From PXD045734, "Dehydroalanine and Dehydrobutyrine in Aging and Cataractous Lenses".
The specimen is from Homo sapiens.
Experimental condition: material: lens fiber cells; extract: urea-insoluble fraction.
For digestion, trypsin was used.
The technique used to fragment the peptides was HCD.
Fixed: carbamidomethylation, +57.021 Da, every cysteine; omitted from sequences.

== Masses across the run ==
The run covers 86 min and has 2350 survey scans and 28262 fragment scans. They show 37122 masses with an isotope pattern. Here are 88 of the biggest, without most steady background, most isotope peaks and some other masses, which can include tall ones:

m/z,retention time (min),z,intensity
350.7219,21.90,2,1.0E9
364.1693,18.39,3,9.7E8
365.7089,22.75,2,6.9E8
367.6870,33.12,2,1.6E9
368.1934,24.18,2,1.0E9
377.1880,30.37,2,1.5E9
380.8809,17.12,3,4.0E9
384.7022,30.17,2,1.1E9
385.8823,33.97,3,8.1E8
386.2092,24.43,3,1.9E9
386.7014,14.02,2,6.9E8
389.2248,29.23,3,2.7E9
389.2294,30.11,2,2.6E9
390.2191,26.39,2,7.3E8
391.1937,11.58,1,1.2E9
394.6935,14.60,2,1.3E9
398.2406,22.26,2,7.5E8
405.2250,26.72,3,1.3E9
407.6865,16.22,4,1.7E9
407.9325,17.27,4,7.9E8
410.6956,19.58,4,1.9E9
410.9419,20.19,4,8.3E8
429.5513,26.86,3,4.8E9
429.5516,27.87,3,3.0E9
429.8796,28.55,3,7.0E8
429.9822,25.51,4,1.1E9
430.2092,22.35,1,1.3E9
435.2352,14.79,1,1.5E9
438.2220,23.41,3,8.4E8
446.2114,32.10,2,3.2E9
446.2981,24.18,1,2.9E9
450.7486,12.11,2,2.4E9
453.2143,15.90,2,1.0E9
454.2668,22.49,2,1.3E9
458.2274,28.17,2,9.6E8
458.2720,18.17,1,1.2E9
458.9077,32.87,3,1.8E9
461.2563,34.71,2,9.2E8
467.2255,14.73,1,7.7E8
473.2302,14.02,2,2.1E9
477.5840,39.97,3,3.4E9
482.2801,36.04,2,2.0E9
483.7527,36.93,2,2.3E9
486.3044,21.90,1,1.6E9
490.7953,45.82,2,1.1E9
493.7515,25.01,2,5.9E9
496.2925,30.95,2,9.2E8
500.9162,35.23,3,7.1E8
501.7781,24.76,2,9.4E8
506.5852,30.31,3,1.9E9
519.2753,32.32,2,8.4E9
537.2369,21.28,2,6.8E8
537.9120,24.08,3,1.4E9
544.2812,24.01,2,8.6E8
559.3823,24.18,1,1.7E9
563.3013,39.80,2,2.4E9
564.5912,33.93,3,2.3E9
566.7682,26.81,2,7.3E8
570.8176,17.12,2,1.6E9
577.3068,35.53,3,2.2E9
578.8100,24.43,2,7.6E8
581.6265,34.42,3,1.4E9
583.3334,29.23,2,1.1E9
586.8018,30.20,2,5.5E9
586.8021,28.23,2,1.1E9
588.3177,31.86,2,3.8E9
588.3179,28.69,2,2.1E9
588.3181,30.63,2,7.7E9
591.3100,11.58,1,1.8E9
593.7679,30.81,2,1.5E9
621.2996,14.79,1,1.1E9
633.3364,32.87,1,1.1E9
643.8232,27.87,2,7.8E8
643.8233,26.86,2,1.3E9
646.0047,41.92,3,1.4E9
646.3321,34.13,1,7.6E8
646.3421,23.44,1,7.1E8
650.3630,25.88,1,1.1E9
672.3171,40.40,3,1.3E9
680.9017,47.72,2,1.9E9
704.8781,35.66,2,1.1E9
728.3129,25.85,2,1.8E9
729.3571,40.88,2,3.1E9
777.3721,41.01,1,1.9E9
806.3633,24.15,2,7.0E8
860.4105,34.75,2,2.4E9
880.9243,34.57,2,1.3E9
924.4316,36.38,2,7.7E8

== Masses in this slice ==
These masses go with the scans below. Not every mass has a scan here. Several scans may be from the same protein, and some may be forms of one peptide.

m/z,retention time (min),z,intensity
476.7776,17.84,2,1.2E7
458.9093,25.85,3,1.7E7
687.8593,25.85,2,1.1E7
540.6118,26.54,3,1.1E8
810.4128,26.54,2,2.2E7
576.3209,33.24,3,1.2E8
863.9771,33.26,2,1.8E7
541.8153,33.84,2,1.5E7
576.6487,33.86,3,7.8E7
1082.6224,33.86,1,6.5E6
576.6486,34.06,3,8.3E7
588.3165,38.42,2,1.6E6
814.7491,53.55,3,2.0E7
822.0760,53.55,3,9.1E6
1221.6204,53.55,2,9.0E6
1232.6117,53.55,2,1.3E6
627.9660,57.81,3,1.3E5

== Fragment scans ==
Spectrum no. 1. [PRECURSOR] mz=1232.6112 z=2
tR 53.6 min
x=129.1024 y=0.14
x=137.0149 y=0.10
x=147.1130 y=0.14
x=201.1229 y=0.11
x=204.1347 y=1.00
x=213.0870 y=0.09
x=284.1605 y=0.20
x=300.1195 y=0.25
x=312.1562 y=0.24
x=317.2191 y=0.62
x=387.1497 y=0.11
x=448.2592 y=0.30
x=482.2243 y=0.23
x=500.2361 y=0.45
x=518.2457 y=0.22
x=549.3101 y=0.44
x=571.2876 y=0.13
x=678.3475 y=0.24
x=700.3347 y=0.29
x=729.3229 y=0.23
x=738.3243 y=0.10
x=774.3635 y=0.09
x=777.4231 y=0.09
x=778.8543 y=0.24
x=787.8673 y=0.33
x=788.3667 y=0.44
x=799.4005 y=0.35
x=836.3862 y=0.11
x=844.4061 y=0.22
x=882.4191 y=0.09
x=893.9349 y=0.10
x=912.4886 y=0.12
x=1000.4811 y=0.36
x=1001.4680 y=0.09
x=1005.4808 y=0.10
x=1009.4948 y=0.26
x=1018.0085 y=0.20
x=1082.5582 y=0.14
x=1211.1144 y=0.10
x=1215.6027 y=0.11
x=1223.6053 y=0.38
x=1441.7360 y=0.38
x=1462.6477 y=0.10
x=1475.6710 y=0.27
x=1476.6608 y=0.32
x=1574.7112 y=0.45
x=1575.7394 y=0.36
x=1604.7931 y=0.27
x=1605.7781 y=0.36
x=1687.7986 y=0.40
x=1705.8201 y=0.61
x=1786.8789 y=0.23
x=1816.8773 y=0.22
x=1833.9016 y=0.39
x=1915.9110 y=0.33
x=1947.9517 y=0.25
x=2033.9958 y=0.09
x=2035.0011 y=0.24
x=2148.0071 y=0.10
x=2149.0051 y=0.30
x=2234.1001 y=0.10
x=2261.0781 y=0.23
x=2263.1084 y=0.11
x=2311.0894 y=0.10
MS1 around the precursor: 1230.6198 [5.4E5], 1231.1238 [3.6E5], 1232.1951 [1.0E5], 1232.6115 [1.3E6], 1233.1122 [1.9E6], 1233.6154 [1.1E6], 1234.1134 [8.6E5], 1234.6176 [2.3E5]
Peak identities:
147.1130 y1
204.1347 y2
317.2191 y3
448.2592 y4
549.3101 y5
678.3475 y6
777.4231 y7
1441.7360 y13
1604.7931 y14
1705.8201 y15
1833.9016 y16
2033.9958 y18
201.1229 b2
518.2457 b5
1475.6710 b13
1574.7112 b14
1687.7986 b15
1786.8789 b16
1915.9110 b17
2148.0071 b19
2261.0781 b20
129.1024 y1-H2O
844.4061 y15-H2O++
1816.8773 y16-NH3
284.1605 b3-H2O
500.2361 b5-H2O
1005.4808 b9-H2O
1223.6053 parent-H2O++
Putative peptide: ISTESIQTYEETAVIVETMIGK and a sodium ion in place of a proton (+21.982 Da), position not fixed by the fragments (prob. 0.90)

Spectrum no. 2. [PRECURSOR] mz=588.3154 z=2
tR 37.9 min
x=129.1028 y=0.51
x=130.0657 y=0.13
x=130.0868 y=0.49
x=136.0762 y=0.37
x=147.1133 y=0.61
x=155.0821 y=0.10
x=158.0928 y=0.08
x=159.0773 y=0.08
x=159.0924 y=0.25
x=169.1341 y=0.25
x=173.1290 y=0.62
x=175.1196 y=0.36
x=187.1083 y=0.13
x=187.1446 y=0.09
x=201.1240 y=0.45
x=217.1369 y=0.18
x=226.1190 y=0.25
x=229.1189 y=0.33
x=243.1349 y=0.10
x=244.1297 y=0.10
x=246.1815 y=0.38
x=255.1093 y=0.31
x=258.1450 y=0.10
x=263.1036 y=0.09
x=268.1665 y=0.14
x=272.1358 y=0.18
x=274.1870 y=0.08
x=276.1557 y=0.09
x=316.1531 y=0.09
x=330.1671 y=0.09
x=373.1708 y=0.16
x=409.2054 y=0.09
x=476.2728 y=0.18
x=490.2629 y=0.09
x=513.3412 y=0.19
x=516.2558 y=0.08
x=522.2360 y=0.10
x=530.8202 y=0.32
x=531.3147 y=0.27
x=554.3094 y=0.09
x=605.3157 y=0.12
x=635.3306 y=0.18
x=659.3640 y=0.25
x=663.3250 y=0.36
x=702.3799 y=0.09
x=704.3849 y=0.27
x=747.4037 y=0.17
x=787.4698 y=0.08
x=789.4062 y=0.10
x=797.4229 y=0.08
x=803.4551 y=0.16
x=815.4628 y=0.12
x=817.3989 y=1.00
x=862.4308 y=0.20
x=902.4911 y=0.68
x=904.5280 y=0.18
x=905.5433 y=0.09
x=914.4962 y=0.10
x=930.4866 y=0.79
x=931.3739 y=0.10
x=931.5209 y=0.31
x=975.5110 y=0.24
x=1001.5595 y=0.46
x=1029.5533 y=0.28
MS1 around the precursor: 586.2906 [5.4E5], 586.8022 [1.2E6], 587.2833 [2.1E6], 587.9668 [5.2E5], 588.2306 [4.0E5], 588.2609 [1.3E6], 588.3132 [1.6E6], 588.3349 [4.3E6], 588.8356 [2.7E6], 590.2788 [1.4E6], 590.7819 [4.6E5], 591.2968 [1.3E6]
Peak identities:
147.1133 y1
276.1557 y2
476.2728 y4
605.3157 y5
704.3849 y6
803.4551 y7
244.1297 b2
373.1708 b3
129.1028 y1-H2O
130.0868 y1-NH3
258.1450 y2-H2O
226.1190 b2-H2O
Putative peptide: [Carbamyl]-TVEVVESIEK (prob. 0.85)

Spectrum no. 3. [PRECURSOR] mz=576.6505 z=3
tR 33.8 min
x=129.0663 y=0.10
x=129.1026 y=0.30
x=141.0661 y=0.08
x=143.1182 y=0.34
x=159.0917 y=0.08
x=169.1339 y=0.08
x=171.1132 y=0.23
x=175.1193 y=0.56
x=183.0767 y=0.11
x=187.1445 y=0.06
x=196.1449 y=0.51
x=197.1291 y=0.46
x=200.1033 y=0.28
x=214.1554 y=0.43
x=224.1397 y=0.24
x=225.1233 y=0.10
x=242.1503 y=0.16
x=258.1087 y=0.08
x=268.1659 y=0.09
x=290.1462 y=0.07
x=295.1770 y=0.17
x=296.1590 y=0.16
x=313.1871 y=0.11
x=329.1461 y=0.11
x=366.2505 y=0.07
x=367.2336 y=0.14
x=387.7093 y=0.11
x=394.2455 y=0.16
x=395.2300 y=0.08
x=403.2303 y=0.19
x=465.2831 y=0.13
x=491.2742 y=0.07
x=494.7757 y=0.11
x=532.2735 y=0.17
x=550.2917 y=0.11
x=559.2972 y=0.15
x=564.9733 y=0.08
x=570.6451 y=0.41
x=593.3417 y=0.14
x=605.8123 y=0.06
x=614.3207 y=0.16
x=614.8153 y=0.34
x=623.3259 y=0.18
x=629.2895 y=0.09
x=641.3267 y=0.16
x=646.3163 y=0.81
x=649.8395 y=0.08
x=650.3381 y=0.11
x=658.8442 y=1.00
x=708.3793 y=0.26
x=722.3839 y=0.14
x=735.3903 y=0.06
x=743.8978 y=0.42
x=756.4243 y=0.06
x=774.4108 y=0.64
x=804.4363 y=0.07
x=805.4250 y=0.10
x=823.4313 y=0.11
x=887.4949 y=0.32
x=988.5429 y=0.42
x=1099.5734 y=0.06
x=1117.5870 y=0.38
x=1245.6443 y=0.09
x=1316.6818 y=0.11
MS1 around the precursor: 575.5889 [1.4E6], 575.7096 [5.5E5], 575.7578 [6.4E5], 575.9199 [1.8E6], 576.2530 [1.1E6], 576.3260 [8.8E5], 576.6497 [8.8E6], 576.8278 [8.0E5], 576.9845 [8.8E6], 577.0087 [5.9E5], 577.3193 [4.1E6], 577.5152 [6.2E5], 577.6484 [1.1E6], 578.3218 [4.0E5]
Peak identities:
175.1193 y1
290.1462 y2
403.2303 y3
532.2735 y4
646.3163 y5
774.4108 y6
387.7093 y6++
887.4949 y7
988.5429 y8
494.7757 y8++
1117.5870 y9
559.2972 y9++
1245.6443 y10
623.3259 y10++
1316.6818 y11
658.8442 y11++
708.3793 y12++
743.8978 y13++
242.1503 b2
313.1871 b3
629.2895 y5-NH3
1099.5734 y9-H2O
550.2917 y9-H2O++
614.3207 y10-H2O++
614.8153 y10-NH3++
649.8395 y11-H2O++
735.3903 y13-NH3++
224.1397 b2-H2O
225.1233 b2-NH3
295.1770 b3-H2O
296.1590 b3-NH3
394.2455 b4-H2O
395.2300 b4-NH3
465.2831 b5-H2O
593.3417 b6-H2O
722.3839 b7-H2O
823.4313 b8-H2O
214.1554 a2
570.6451 parent-H2O+++
143.1182 internal AV-CO
171.1132 internal AV
200.1033 internal AQ
258.1087 internal QQ[Deamidated]
329.1461 internal AQQ[Deamidated]
650.3381 y11-H2O++ 13C
Putative peptide: QLAVAQQ[Deamidated]TLKNELDR (prob. 0.99)

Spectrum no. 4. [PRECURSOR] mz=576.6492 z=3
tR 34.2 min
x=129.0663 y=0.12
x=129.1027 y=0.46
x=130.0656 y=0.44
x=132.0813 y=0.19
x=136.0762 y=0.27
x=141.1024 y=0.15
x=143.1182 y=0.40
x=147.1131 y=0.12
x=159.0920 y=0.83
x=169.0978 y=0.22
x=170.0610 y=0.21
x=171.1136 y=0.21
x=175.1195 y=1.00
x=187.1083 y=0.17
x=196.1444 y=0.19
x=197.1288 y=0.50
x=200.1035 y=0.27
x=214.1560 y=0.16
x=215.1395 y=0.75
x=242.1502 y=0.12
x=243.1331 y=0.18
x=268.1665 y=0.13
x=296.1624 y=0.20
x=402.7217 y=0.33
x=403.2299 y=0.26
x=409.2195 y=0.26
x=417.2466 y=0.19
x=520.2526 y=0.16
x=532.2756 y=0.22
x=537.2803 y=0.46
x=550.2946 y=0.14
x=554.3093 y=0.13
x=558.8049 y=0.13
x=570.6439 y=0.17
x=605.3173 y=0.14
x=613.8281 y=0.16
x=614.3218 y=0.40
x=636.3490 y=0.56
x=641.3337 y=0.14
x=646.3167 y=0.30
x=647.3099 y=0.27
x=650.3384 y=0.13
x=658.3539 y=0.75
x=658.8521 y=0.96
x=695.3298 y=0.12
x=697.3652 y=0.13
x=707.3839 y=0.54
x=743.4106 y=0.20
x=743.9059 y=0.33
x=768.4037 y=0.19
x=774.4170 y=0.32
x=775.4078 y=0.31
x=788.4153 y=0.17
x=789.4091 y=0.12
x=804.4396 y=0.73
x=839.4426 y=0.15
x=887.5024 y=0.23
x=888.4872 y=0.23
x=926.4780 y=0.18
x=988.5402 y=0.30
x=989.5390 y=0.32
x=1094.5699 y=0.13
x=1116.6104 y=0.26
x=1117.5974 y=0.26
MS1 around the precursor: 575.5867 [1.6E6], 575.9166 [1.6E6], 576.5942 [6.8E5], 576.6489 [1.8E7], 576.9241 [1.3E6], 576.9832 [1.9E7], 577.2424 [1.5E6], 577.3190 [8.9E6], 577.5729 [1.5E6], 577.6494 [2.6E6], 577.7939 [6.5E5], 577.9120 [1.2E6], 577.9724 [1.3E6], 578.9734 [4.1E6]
Same precursor as scan 3 and at about the same time. A modification may sit on another residue here, which would move the fragments between the two sites. Recurring here: scan 3's y3, y4, y5, y6, y7, y8, y11++ and y13++.
Peak identities:
175.1195 y1
403.2299 y3
532.2756 y4
646.3167 y5
774.4170 y6
887.5024 y7
988.5402 y8
1116.6104 y9
558.8049 y9++
658.8521 y11++
743.9059 y13++
242.1502 b2
550.2946 y9-NH3++
614.3218 y10-H2O++
650.3384 y11-NH3++
296.1624 b3-NH3
768.4037 b14-H2O++
214.1560 a2
570.6439 parent-H2O+++
989.5390 y8 13C
Putative peptide: QLAVAQ[Deamidated]QTLKNELDR (prob. 0.55); else Q[Deamidated]LAVAQQTLKNELDR (prob. 0.20); else QLAVAQQ[Deamidated]TLKNELDR (prob. 0.05); else QLAVAQQTLKNELDR at M+1 (prob. 0.05)

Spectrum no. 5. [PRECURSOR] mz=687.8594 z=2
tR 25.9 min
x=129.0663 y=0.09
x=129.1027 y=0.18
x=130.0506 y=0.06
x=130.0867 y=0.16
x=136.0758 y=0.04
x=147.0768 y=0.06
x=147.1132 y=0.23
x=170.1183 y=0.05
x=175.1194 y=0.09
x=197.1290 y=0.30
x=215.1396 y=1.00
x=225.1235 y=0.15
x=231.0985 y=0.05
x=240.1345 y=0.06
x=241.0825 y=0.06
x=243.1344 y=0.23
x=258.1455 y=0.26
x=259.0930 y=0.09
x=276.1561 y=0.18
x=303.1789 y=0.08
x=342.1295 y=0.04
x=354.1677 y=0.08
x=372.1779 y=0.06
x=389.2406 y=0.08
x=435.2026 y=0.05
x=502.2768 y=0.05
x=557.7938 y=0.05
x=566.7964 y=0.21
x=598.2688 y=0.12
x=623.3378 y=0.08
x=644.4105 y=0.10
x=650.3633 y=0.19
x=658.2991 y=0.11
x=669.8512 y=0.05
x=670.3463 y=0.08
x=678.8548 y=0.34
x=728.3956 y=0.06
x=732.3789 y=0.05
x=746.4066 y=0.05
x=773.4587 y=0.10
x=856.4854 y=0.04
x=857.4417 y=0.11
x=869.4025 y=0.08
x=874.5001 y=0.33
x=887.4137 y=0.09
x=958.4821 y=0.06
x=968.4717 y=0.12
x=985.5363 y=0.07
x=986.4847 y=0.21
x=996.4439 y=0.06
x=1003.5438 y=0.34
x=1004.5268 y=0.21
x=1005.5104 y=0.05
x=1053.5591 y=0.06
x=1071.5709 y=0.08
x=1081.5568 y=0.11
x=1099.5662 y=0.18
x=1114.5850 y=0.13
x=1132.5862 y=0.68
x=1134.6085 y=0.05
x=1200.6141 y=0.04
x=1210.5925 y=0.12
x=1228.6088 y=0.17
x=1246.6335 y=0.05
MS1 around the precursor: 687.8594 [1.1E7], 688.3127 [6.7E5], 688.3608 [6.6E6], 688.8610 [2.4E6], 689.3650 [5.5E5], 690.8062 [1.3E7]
Peak identities:
147.1132 y1
276.1561 y2
389.2406 y3
644.4105 y5
773.4587 y6
874.5001 y7
1003.5438 y8
502.2768 y8++
1132.5862 y9
566.7964 y9++
623.3378 y10++
243.1344 b2
372.1779 b3
887.4137 b7
986.4847 b8
1099.5662 b9
1228.6088 b10
129.1027 y1-H2O
130.0867 y1-NH3
258.1455 y2-H2O
856.4854 y7-H2O
985.5363 y8-H2O
1114.5850 y9-H2O
557.7938 y9-H2O++
225.1235 b2-H2O
354.1677 b3-H2O
869.4025 b7-H2O
435.2026 b7-H2O++
968.4717 b8-H2O
1081.5568 b9-H2O
1210.5925 b10-H2O
215.1396 a2
958.4821 a8
1071.5709 a9
1200.6141 a10
678.8548 parent-H2O++
231.0985 internal ET
241.0825 internal EE-H2O
259.0930 internal EE
Putative peptide: EIEETERVLEK (prob. 0.99)

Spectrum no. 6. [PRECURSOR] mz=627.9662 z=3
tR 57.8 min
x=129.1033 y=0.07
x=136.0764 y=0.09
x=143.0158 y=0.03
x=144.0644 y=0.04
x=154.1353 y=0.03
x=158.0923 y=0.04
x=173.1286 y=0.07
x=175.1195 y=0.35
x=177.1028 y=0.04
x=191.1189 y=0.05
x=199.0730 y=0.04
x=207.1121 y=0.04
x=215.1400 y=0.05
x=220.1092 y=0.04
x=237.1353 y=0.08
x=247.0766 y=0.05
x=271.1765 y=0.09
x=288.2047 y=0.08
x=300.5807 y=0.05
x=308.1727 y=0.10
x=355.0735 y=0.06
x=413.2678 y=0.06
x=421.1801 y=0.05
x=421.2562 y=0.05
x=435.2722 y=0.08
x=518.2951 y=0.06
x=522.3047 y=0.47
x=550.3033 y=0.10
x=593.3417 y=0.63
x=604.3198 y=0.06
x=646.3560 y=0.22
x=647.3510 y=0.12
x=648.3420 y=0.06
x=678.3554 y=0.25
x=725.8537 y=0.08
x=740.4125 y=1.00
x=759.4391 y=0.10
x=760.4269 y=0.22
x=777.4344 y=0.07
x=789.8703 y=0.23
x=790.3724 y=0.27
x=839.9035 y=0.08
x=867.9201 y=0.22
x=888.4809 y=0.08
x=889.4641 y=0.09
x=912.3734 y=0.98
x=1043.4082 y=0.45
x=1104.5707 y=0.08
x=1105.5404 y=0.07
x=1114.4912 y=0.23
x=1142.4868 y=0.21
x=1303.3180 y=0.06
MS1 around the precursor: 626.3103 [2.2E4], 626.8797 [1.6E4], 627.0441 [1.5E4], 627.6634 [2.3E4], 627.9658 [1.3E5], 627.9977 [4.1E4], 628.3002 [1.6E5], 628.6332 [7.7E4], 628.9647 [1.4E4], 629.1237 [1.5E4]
Peak identities:
175.1195 y1
288.2047 y2
435.2722 y3
522.3047 y4
593.3417 y5
740.4125 y6
789.8703 y13++
867.9201 y15++
912.3734 b8
1043.4082 b9
1142.4868 b10
158.0923 y1-NH3
271.1765 y2-NH3
177.1028 a2
1114.4912 a10
247.0766 internal DM
790.3724 y13++ 13C
Putative peptide: FGVEQDVDMVFASFIR, carrying a sodium ion in place of a proton (+21.982 Da) at an undetermined site (prob. 0.90)

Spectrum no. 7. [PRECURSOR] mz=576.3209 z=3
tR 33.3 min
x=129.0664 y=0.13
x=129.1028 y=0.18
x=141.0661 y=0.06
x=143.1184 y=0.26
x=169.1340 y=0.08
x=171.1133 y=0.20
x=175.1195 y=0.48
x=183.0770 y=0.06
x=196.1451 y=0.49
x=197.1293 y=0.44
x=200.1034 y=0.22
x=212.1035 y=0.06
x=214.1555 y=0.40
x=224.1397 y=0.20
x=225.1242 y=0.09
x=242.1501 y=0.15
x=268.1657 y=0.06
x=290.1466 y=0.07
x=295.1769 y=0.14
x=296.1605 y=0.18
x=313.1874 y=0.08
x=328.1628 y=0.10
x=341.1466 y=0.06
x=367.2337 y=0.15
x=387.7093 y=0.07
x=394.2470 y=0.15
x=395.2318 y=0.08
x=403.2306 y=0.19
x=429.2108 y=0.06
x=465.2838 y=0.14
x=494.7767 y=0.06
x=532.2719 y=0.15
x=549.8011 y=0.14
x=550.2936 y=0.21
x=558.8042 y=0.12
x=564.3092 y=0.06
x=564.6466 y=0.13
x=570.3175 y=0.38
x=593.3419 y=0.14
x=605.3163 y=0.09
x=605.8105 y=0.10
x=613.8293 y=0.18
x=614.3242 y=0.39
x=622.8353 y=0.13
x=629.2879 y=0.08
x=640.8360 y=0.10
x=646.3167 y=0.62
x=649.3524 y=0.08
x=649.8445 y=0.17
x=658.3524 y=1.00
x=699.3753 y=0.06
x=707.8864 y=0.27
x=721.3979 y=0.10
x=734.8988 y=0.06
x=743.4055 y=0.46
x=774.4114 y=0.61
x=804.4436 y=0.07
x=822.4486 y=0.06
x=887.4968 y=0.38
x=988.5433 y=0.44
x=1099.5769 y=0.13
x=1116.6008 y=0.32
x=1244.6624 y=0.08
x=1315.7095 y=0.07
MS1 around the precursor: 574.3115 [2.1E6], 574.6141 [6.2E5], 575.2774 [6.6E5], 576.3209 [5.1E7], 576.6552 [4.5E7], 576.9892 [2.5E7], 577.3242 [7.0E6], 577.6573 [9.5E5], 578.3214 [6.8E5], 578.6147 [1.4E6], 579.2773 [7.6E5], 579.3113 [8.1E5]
Relative to scan 3, this peptide measures about 0.99 Da lighter. The peaks in common include scan 3's y3, y4, y5, y6, y6++, y7, y8 and y8++. Shifted by that mass, divided by the ion's charge: that scan's y9 to 1116.6008, y9++ to 558.8042, y10 to 1244.6624, y10++ to 622.8353, y11 to 1315.7095.
Peak identities:
175.1195 y1
290.1466 y2
403.2306 y3
532.2719 y4
646.3167 y5
774.4114 y6
387.7093 y6++
887.4968 y7
988.5433 y8
494.7767 y8++
1116.6008 y9
558.8042 y9++
1244.6624 y10
622.8353 y10++
1315.7095 y11
658.3524 y11++
707.8864 y12++
743.4055 y13++
242.1501 b2
313.1874 b3
629.2879 y5-NH3
1099.5769 y9-NH3
549.8011 y9-H2O++
550.2936 y9-NH3++
613.8293 y10-H2O++
614.3242 y10-NH3++
649.3524 y11-H2O++
649.8445 y11-NH3++
699.3753 y12-NH3++
734.8988 y13-NH3++
224.1397 b2-H2O
225.1242 b2-NH3
295.1769 b3-H2O
296.1605 b3-NH3
394.2470 b4-H2O
395.2318 b4-NH3
465.2838 b5-H2O
593.3419 b6-H2O
721.3979 b7-H2O
822.4486 b8-H2O
214.1555 a2
570.3175 parent-H2O+++
143.1184 internal AV-CO
171.1133 internal AV
200.1034 internal AQ
328.1628 internal AQQ
429.2108 internal AQQT
Putative peptide: QLAVAQQTLKNELDR (prob. 0.99)

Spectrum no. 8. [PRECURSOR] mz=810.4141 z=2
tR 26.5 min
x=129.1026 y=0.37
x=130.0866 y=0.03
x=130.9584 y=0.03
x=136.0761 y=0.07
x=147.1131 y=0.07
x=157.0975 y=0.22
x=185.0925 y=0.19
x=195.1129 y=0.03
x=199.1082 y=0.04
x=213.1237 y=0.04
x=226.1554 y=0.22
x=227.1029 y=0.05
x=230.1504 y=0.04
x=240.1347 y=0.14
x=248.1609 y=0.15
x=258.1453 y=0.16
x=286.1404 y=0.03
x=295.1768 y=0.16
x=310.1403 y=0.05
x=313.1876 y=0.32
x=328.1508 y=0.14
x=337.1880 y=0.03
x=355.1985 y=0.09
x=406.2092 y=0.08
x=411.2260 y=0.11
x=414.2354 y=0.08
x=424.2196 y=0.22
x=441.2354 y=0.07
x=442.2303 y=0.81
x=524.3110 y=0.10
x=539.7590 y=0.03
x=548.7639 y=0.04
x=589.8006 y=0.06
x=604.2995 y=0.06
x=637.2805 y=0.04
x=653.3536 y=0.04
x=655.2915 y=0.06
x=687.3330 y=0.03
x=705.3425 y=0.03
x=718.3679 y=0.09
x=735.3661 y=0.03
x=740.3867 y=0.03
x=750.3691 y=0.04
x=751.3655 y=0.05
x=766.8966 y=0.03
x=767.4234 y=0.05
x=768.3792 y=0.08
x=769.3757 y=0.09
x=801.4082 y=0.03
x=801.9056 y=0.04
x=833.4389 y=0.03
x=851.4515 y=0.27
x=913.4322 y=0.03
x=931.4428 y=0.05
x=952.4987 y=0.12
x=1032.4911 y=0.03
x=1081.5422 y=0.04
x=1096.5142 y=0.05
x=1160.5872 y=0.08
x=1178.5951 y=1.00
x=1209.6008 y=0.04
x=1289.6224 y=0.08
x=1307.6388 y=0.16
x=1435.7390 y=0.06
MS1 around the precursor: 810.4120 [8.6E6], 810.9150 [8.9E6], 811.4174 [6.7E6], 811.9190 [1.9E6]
Peak identities:
147.1131 y1
248.1609 y2
411.2260 y3
524.3110 y4
653.3536 y5
851.4515 y7
952.4987 y8
1081.5422 y9
1178.5951 y10
589.8006 y10++
1307.6388 y11
1435.7390 y12
718.3679 y12++
766.8966 y13++
185.0925 b2
313.1876 b3
442.2303 b4
769.3757 b7
1096.5142 b10
548.7639 b10++
1209.6008 b11
129.1026 y1-H2O
130.0866 y1-NH3
230.1504 y2-H2O
833.4389 y7-H2O
1160.5872 y10-H2O
1289.6224 y11-H2O
295.1768 b3-H2O
424.2196 b4-H2O
751.3655 b7-H2O
539.7590 b10-H2O++
157.0975 a2
414.2354 a4
801.4082 parent-H2O++
801.9056 parent-NH3++
199.1082 internal TP
226.1554 internal PK
227.1029 internal EP
240.1347 internal KE-H2O
258.1453 internal KE
310.1403 internal PET-H2O
328.1508 internal PET
337.1880 internal PKE-H2O
355.1985 internal PKE
441.2354 internal PTEL
604.2995 internal PTELY
655.2915 internal PETPTE
705.3425 internal PTELYT
136.0761 imm(Y)
Putative peptide: SPKEPETPTELYTK (prob. 0.99)

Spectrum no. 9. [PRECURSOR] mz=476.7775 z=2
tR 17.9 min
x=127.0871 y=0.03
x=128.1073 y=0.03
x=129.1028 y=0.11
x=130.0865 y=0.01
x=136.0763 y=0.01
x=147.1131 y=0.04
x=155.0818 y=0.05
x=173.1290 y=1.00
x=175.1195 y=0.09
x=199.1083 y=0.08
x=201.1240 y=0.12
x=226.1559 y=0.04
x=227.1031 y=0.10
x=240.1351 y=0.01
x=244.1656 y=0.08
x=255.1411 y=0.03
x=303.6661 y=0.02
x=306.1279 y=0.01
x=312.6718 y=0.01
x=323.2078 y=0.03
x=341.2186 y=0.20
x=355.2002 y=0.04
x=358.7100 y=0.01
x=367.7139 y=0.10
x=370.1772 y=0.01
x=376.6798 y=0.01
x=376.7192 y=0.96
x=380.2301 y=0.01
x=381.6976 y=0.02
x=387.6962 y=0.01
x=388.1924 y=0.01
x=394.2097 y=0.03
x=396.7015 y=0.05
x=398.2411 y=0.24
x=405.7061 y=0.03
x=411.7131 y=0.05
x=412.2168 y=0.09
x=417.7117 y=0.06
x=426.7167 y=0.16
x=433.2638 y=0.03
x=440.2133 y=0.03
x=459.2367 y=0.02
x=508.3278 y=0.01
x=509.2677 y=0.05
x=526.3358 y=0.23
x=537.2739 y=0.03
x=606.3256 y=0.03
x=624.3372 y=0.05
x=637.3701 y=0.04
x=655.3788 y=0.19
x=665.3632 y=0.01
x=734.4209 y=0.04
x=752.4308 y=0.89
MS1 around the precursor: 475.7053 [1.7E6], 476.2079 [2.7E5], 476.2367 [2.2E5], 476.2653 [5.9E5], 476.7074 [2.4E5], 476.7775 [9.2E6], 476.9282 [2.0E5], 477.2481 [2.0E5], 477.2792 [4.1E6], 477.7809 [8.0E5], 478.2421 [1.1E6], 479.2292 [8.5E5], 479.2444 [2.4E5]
Peak identities:
147.1131 y1
244.1656 y2
341.2186 y3
398.2411 y4
526.3358 y5
655.3788 y6
752.4308 y7
376.7192 y7++
433.2638 y8++
201.1240 b2
355.2002 b7++
129.1028 y1-H2O
130.0865 y1-NH3
226.1559 y2-H2O
323.2078 y3-H2O
380.2301 y4-H2O
637.3701 y6-H2O
734.4209 y7-H2O
367.7139 y7-H2O++
173.1290 a2
127.0871 internal GP-CO
155.0818 internal GP
199.1083 internal PE-CO
227.1031 internal PE
412.2168 internal PEKG
606.3256 internal PEKGPP
Putative peptide: SLPEKGPPK (prob. 0.99)

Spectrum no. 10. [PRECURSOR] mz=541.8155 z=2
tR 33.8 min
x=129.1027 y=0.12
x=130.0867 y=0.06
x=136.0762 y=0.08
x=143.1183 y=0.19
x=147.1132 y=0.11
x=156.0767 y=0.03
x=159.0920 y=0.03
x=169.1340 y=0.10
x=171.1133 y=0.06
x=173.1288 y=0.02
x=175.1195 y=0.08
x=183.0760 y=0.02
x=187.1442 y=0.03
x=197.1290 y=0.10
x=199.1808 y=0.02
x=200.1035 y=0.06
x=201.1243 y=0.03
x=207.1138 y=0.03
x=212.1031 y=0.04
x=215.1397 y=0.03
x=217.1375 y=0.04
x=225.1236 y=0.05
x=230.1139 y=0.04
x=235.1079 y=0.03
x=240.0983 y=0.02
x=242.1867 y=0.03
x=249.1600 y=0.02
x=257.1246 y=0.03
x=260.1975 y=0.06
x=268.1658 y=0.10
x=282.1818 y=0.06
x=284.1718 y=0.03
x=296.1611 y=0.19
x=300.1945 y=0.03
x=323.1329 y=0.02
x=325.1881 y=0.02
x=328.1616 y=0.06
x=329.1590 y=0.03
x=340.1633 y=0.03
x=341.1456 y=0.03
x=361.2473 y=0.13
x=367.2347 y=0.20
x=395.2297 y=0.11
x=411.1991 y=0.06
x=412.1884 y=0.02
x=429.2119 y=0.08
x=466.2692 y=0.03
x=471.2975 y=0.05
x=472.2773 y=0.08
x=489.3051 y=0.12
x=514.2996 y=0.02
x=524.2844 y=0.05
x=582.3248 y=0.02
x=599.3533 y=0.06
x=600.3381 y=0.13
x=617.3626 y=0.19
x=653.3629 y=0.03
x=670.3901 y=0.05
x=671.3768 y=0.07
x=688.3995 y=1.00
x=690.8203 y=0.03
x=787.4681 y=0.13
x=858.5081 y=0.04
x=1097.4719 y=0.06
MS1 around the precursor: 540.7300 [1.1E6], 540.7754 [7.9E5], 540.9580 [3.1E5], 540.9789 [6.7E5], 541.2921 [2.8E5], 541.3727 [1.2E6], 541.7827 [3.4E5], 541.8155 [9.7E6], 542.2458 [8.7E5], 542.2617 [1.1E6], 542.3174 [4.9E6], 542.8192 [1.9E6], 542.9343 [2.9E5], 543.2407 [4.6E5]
Peak identities:
147.1132 y1
260.1975 y2
361.2473 y3
489.3051 y4
617.3626 y5
688.3995 y6
787.4681 y7
858.5081 y8
225.1236 b2
296.1611 b3
395.2297 b4
466.2692 b5
129.1027 y1-H2O
130.0867 y1-NH3
242.1867 y2-H2O
471.2975 y4-H2O
472.2773 y4-NH3
599.3533 y5-H2O
600.3381 y5-NH3
670.3901 y6-H2O
671.3768 y6-NH3
207.1138 b2-H2O
197.1290 a2
268.1658 a3
367.2347 a4
143.1183 internal AV-CO
171.1133 internal AV
187.1442 internal TL-CO
200.1035 internal AQ
212.1031 internal QT-H2O
215.1397 internal TL
230.1139 internal QT
257.1246 internal QQ
328.1616 internal AQQ
429.2119 internal AQQT
Putative peptide: [Gln->pyro-Glu]-QLAVAQQTLK (prob. 0.99)

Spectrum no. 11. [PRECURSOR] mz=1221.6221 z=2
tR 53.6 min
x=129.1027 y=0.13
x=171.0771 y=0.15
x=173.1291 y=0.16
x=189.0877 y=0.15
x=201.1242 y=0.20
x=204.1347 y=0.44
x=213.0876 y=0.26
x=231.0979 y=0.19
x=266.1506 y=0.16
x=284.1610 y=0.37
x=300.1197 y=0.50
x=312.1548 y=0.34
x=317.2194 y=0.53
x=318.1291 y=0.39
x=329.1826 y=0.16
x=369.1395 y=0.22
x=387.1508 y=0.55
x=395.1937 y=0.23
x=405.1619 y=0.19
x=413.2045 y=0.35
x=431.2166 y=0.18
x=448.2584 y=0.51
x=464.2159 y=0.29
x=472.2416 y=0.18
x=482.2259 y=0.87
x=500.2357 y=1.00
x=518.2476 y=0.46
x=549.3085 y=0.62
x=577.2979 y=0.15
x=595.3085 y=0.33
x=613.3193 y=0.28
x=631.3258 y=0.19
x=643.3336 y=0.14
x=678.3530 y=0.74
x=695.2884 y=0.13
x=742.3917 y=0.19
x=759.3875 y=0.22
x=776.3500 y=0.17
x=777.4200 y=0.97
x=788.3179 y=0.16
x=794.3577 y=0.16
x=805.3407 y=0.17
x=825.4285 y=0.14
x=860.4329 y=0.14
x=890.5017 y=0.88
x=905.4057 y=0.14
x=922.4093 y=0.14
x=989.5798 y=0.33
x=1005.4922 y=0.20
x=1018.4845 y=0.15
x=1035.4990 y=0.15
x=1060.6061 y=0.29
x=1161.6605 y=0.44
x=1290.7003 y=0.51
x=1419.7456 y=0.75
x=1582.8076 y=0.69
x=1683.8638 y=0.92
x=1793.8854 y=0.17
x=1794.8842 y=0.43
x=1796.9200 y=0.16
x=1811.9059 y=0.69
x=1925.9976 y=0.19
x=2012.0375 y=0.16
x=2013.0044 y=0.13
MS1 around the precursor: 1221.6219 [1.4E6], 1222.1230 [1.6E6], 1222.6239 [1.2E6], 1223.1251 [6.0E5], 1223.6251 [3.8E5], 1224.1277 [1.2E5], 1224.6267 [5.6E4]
Compared with scan 1, this peptide measures about 21.98 Da lighter. Shared peaks include scan 1's b2, b5, y2, y3, y4, y5, y6 and y7. Moved by the same mass: scan 1's y13 to 1419.7456, y14 to 1582.8076, y15 to 1683.8638, y16 to 1811.9059, y18 to 2012.0375.
Peak identities:
204.1347 y2
317.2194 y3
448.2584 y4
549.3085 y5
678.3530 y6
777.4200 y7
890.5017 y8
989.5798 y9
1060.6061 y10
1161.6605 y11
1290.7003 y12
1419.7456 y13
1582.8076 y14
1683.8638 y15
1811.9059 y16
2012.0375 y18
201.1242 b2
431.2166 b4
518.2476 b5
631.3258 b6
759.3875 b7
860.4329 b8
129.1027 y1-H2O
1793.8854 y16-H2O
1794.8842 y16-NH3
284.1610 b3-H2O
413.2045 b4-H2O
500.2357 b5-H2O
613.3193 b6-H2O
1005.4922 b9-H2O
173.1291 a2
171.0771 internal ST-H2O
189.0877 internal ST
213.0876 internal TE-H2O
231.0979 internal TE
300.1197 internal STE-H2O
318.1291 internal STE
329.1826 internal SIQ
405.1619 internal STES
Putative peptide: ISTESIQTYEETAVIVETMIGK (prob. 0.99)

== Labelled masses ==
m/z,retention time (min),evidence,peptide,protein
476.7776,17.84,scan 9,SLPEKGPPK,BFSP1
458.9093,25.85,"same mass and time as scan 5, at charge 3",EIEETERVLEK,BFSP1
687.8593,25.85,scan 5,EIEETERVLEK,BFSP1
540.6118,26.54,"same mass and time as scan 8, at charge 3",SPKEPETPTELYTK,BFSP1
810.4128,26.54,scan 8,SPKEPETPTELYTK,BFSP1
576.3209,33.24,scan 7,QLAVAQQTLKNELDR,BFSP1
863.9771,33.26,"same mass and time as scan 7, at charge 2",QLAVAQQTLKNELDR,BFSP1
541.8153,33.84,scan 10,[Gln->pyro-Glu]-QLAVAQQTLK,BFSP1
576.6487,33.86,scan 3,QLAVAQQ[Deamidated]TLKNELDR,BFSP1
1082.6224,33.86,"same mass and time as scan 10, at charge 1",[Gln->pyro-Glu]-QLAVAQQTLK,BFSP1
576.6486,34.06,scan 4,QLAVAQ[Deamidated]QTLKNELDR (modification uncertain),BFSP1
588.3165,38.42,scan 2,[Carbamyl]-TVEVVESIEK,BFSP1
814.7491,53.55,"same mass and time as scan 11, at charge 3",ISTESIQTYEETAVIVETMIGK,BFSP1
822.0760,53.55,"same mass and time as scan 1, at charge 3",ISTESIQTYEETAVIVETMIGK + a sodium ion in place of a proton (+21.982 Da) (site open),BFSP1
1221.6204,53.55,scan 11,ISTESIQTYEETAVIVETMIGK,BFSP1
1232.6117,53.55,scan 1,ISTESIQTYEETAVIVETMIGK with a sodium ion in place of a proton (+21.982 Da) (unlocalised),BFSP1
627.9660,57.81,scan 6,"FGVEQDVDMVFASFIR plus a sodium ion in place of a proton (+21.982 Da), site not determined",PKM

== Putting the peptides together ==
- Scans 1, 2, 3, 4, 5, 7, 8, 9, 10 and 11: 7 peptides of Filensin (BFSP1, Q12934). These scans cover residues 277-287, 294-308, 454-467, 607-615 and 621-652 of its 665 residues.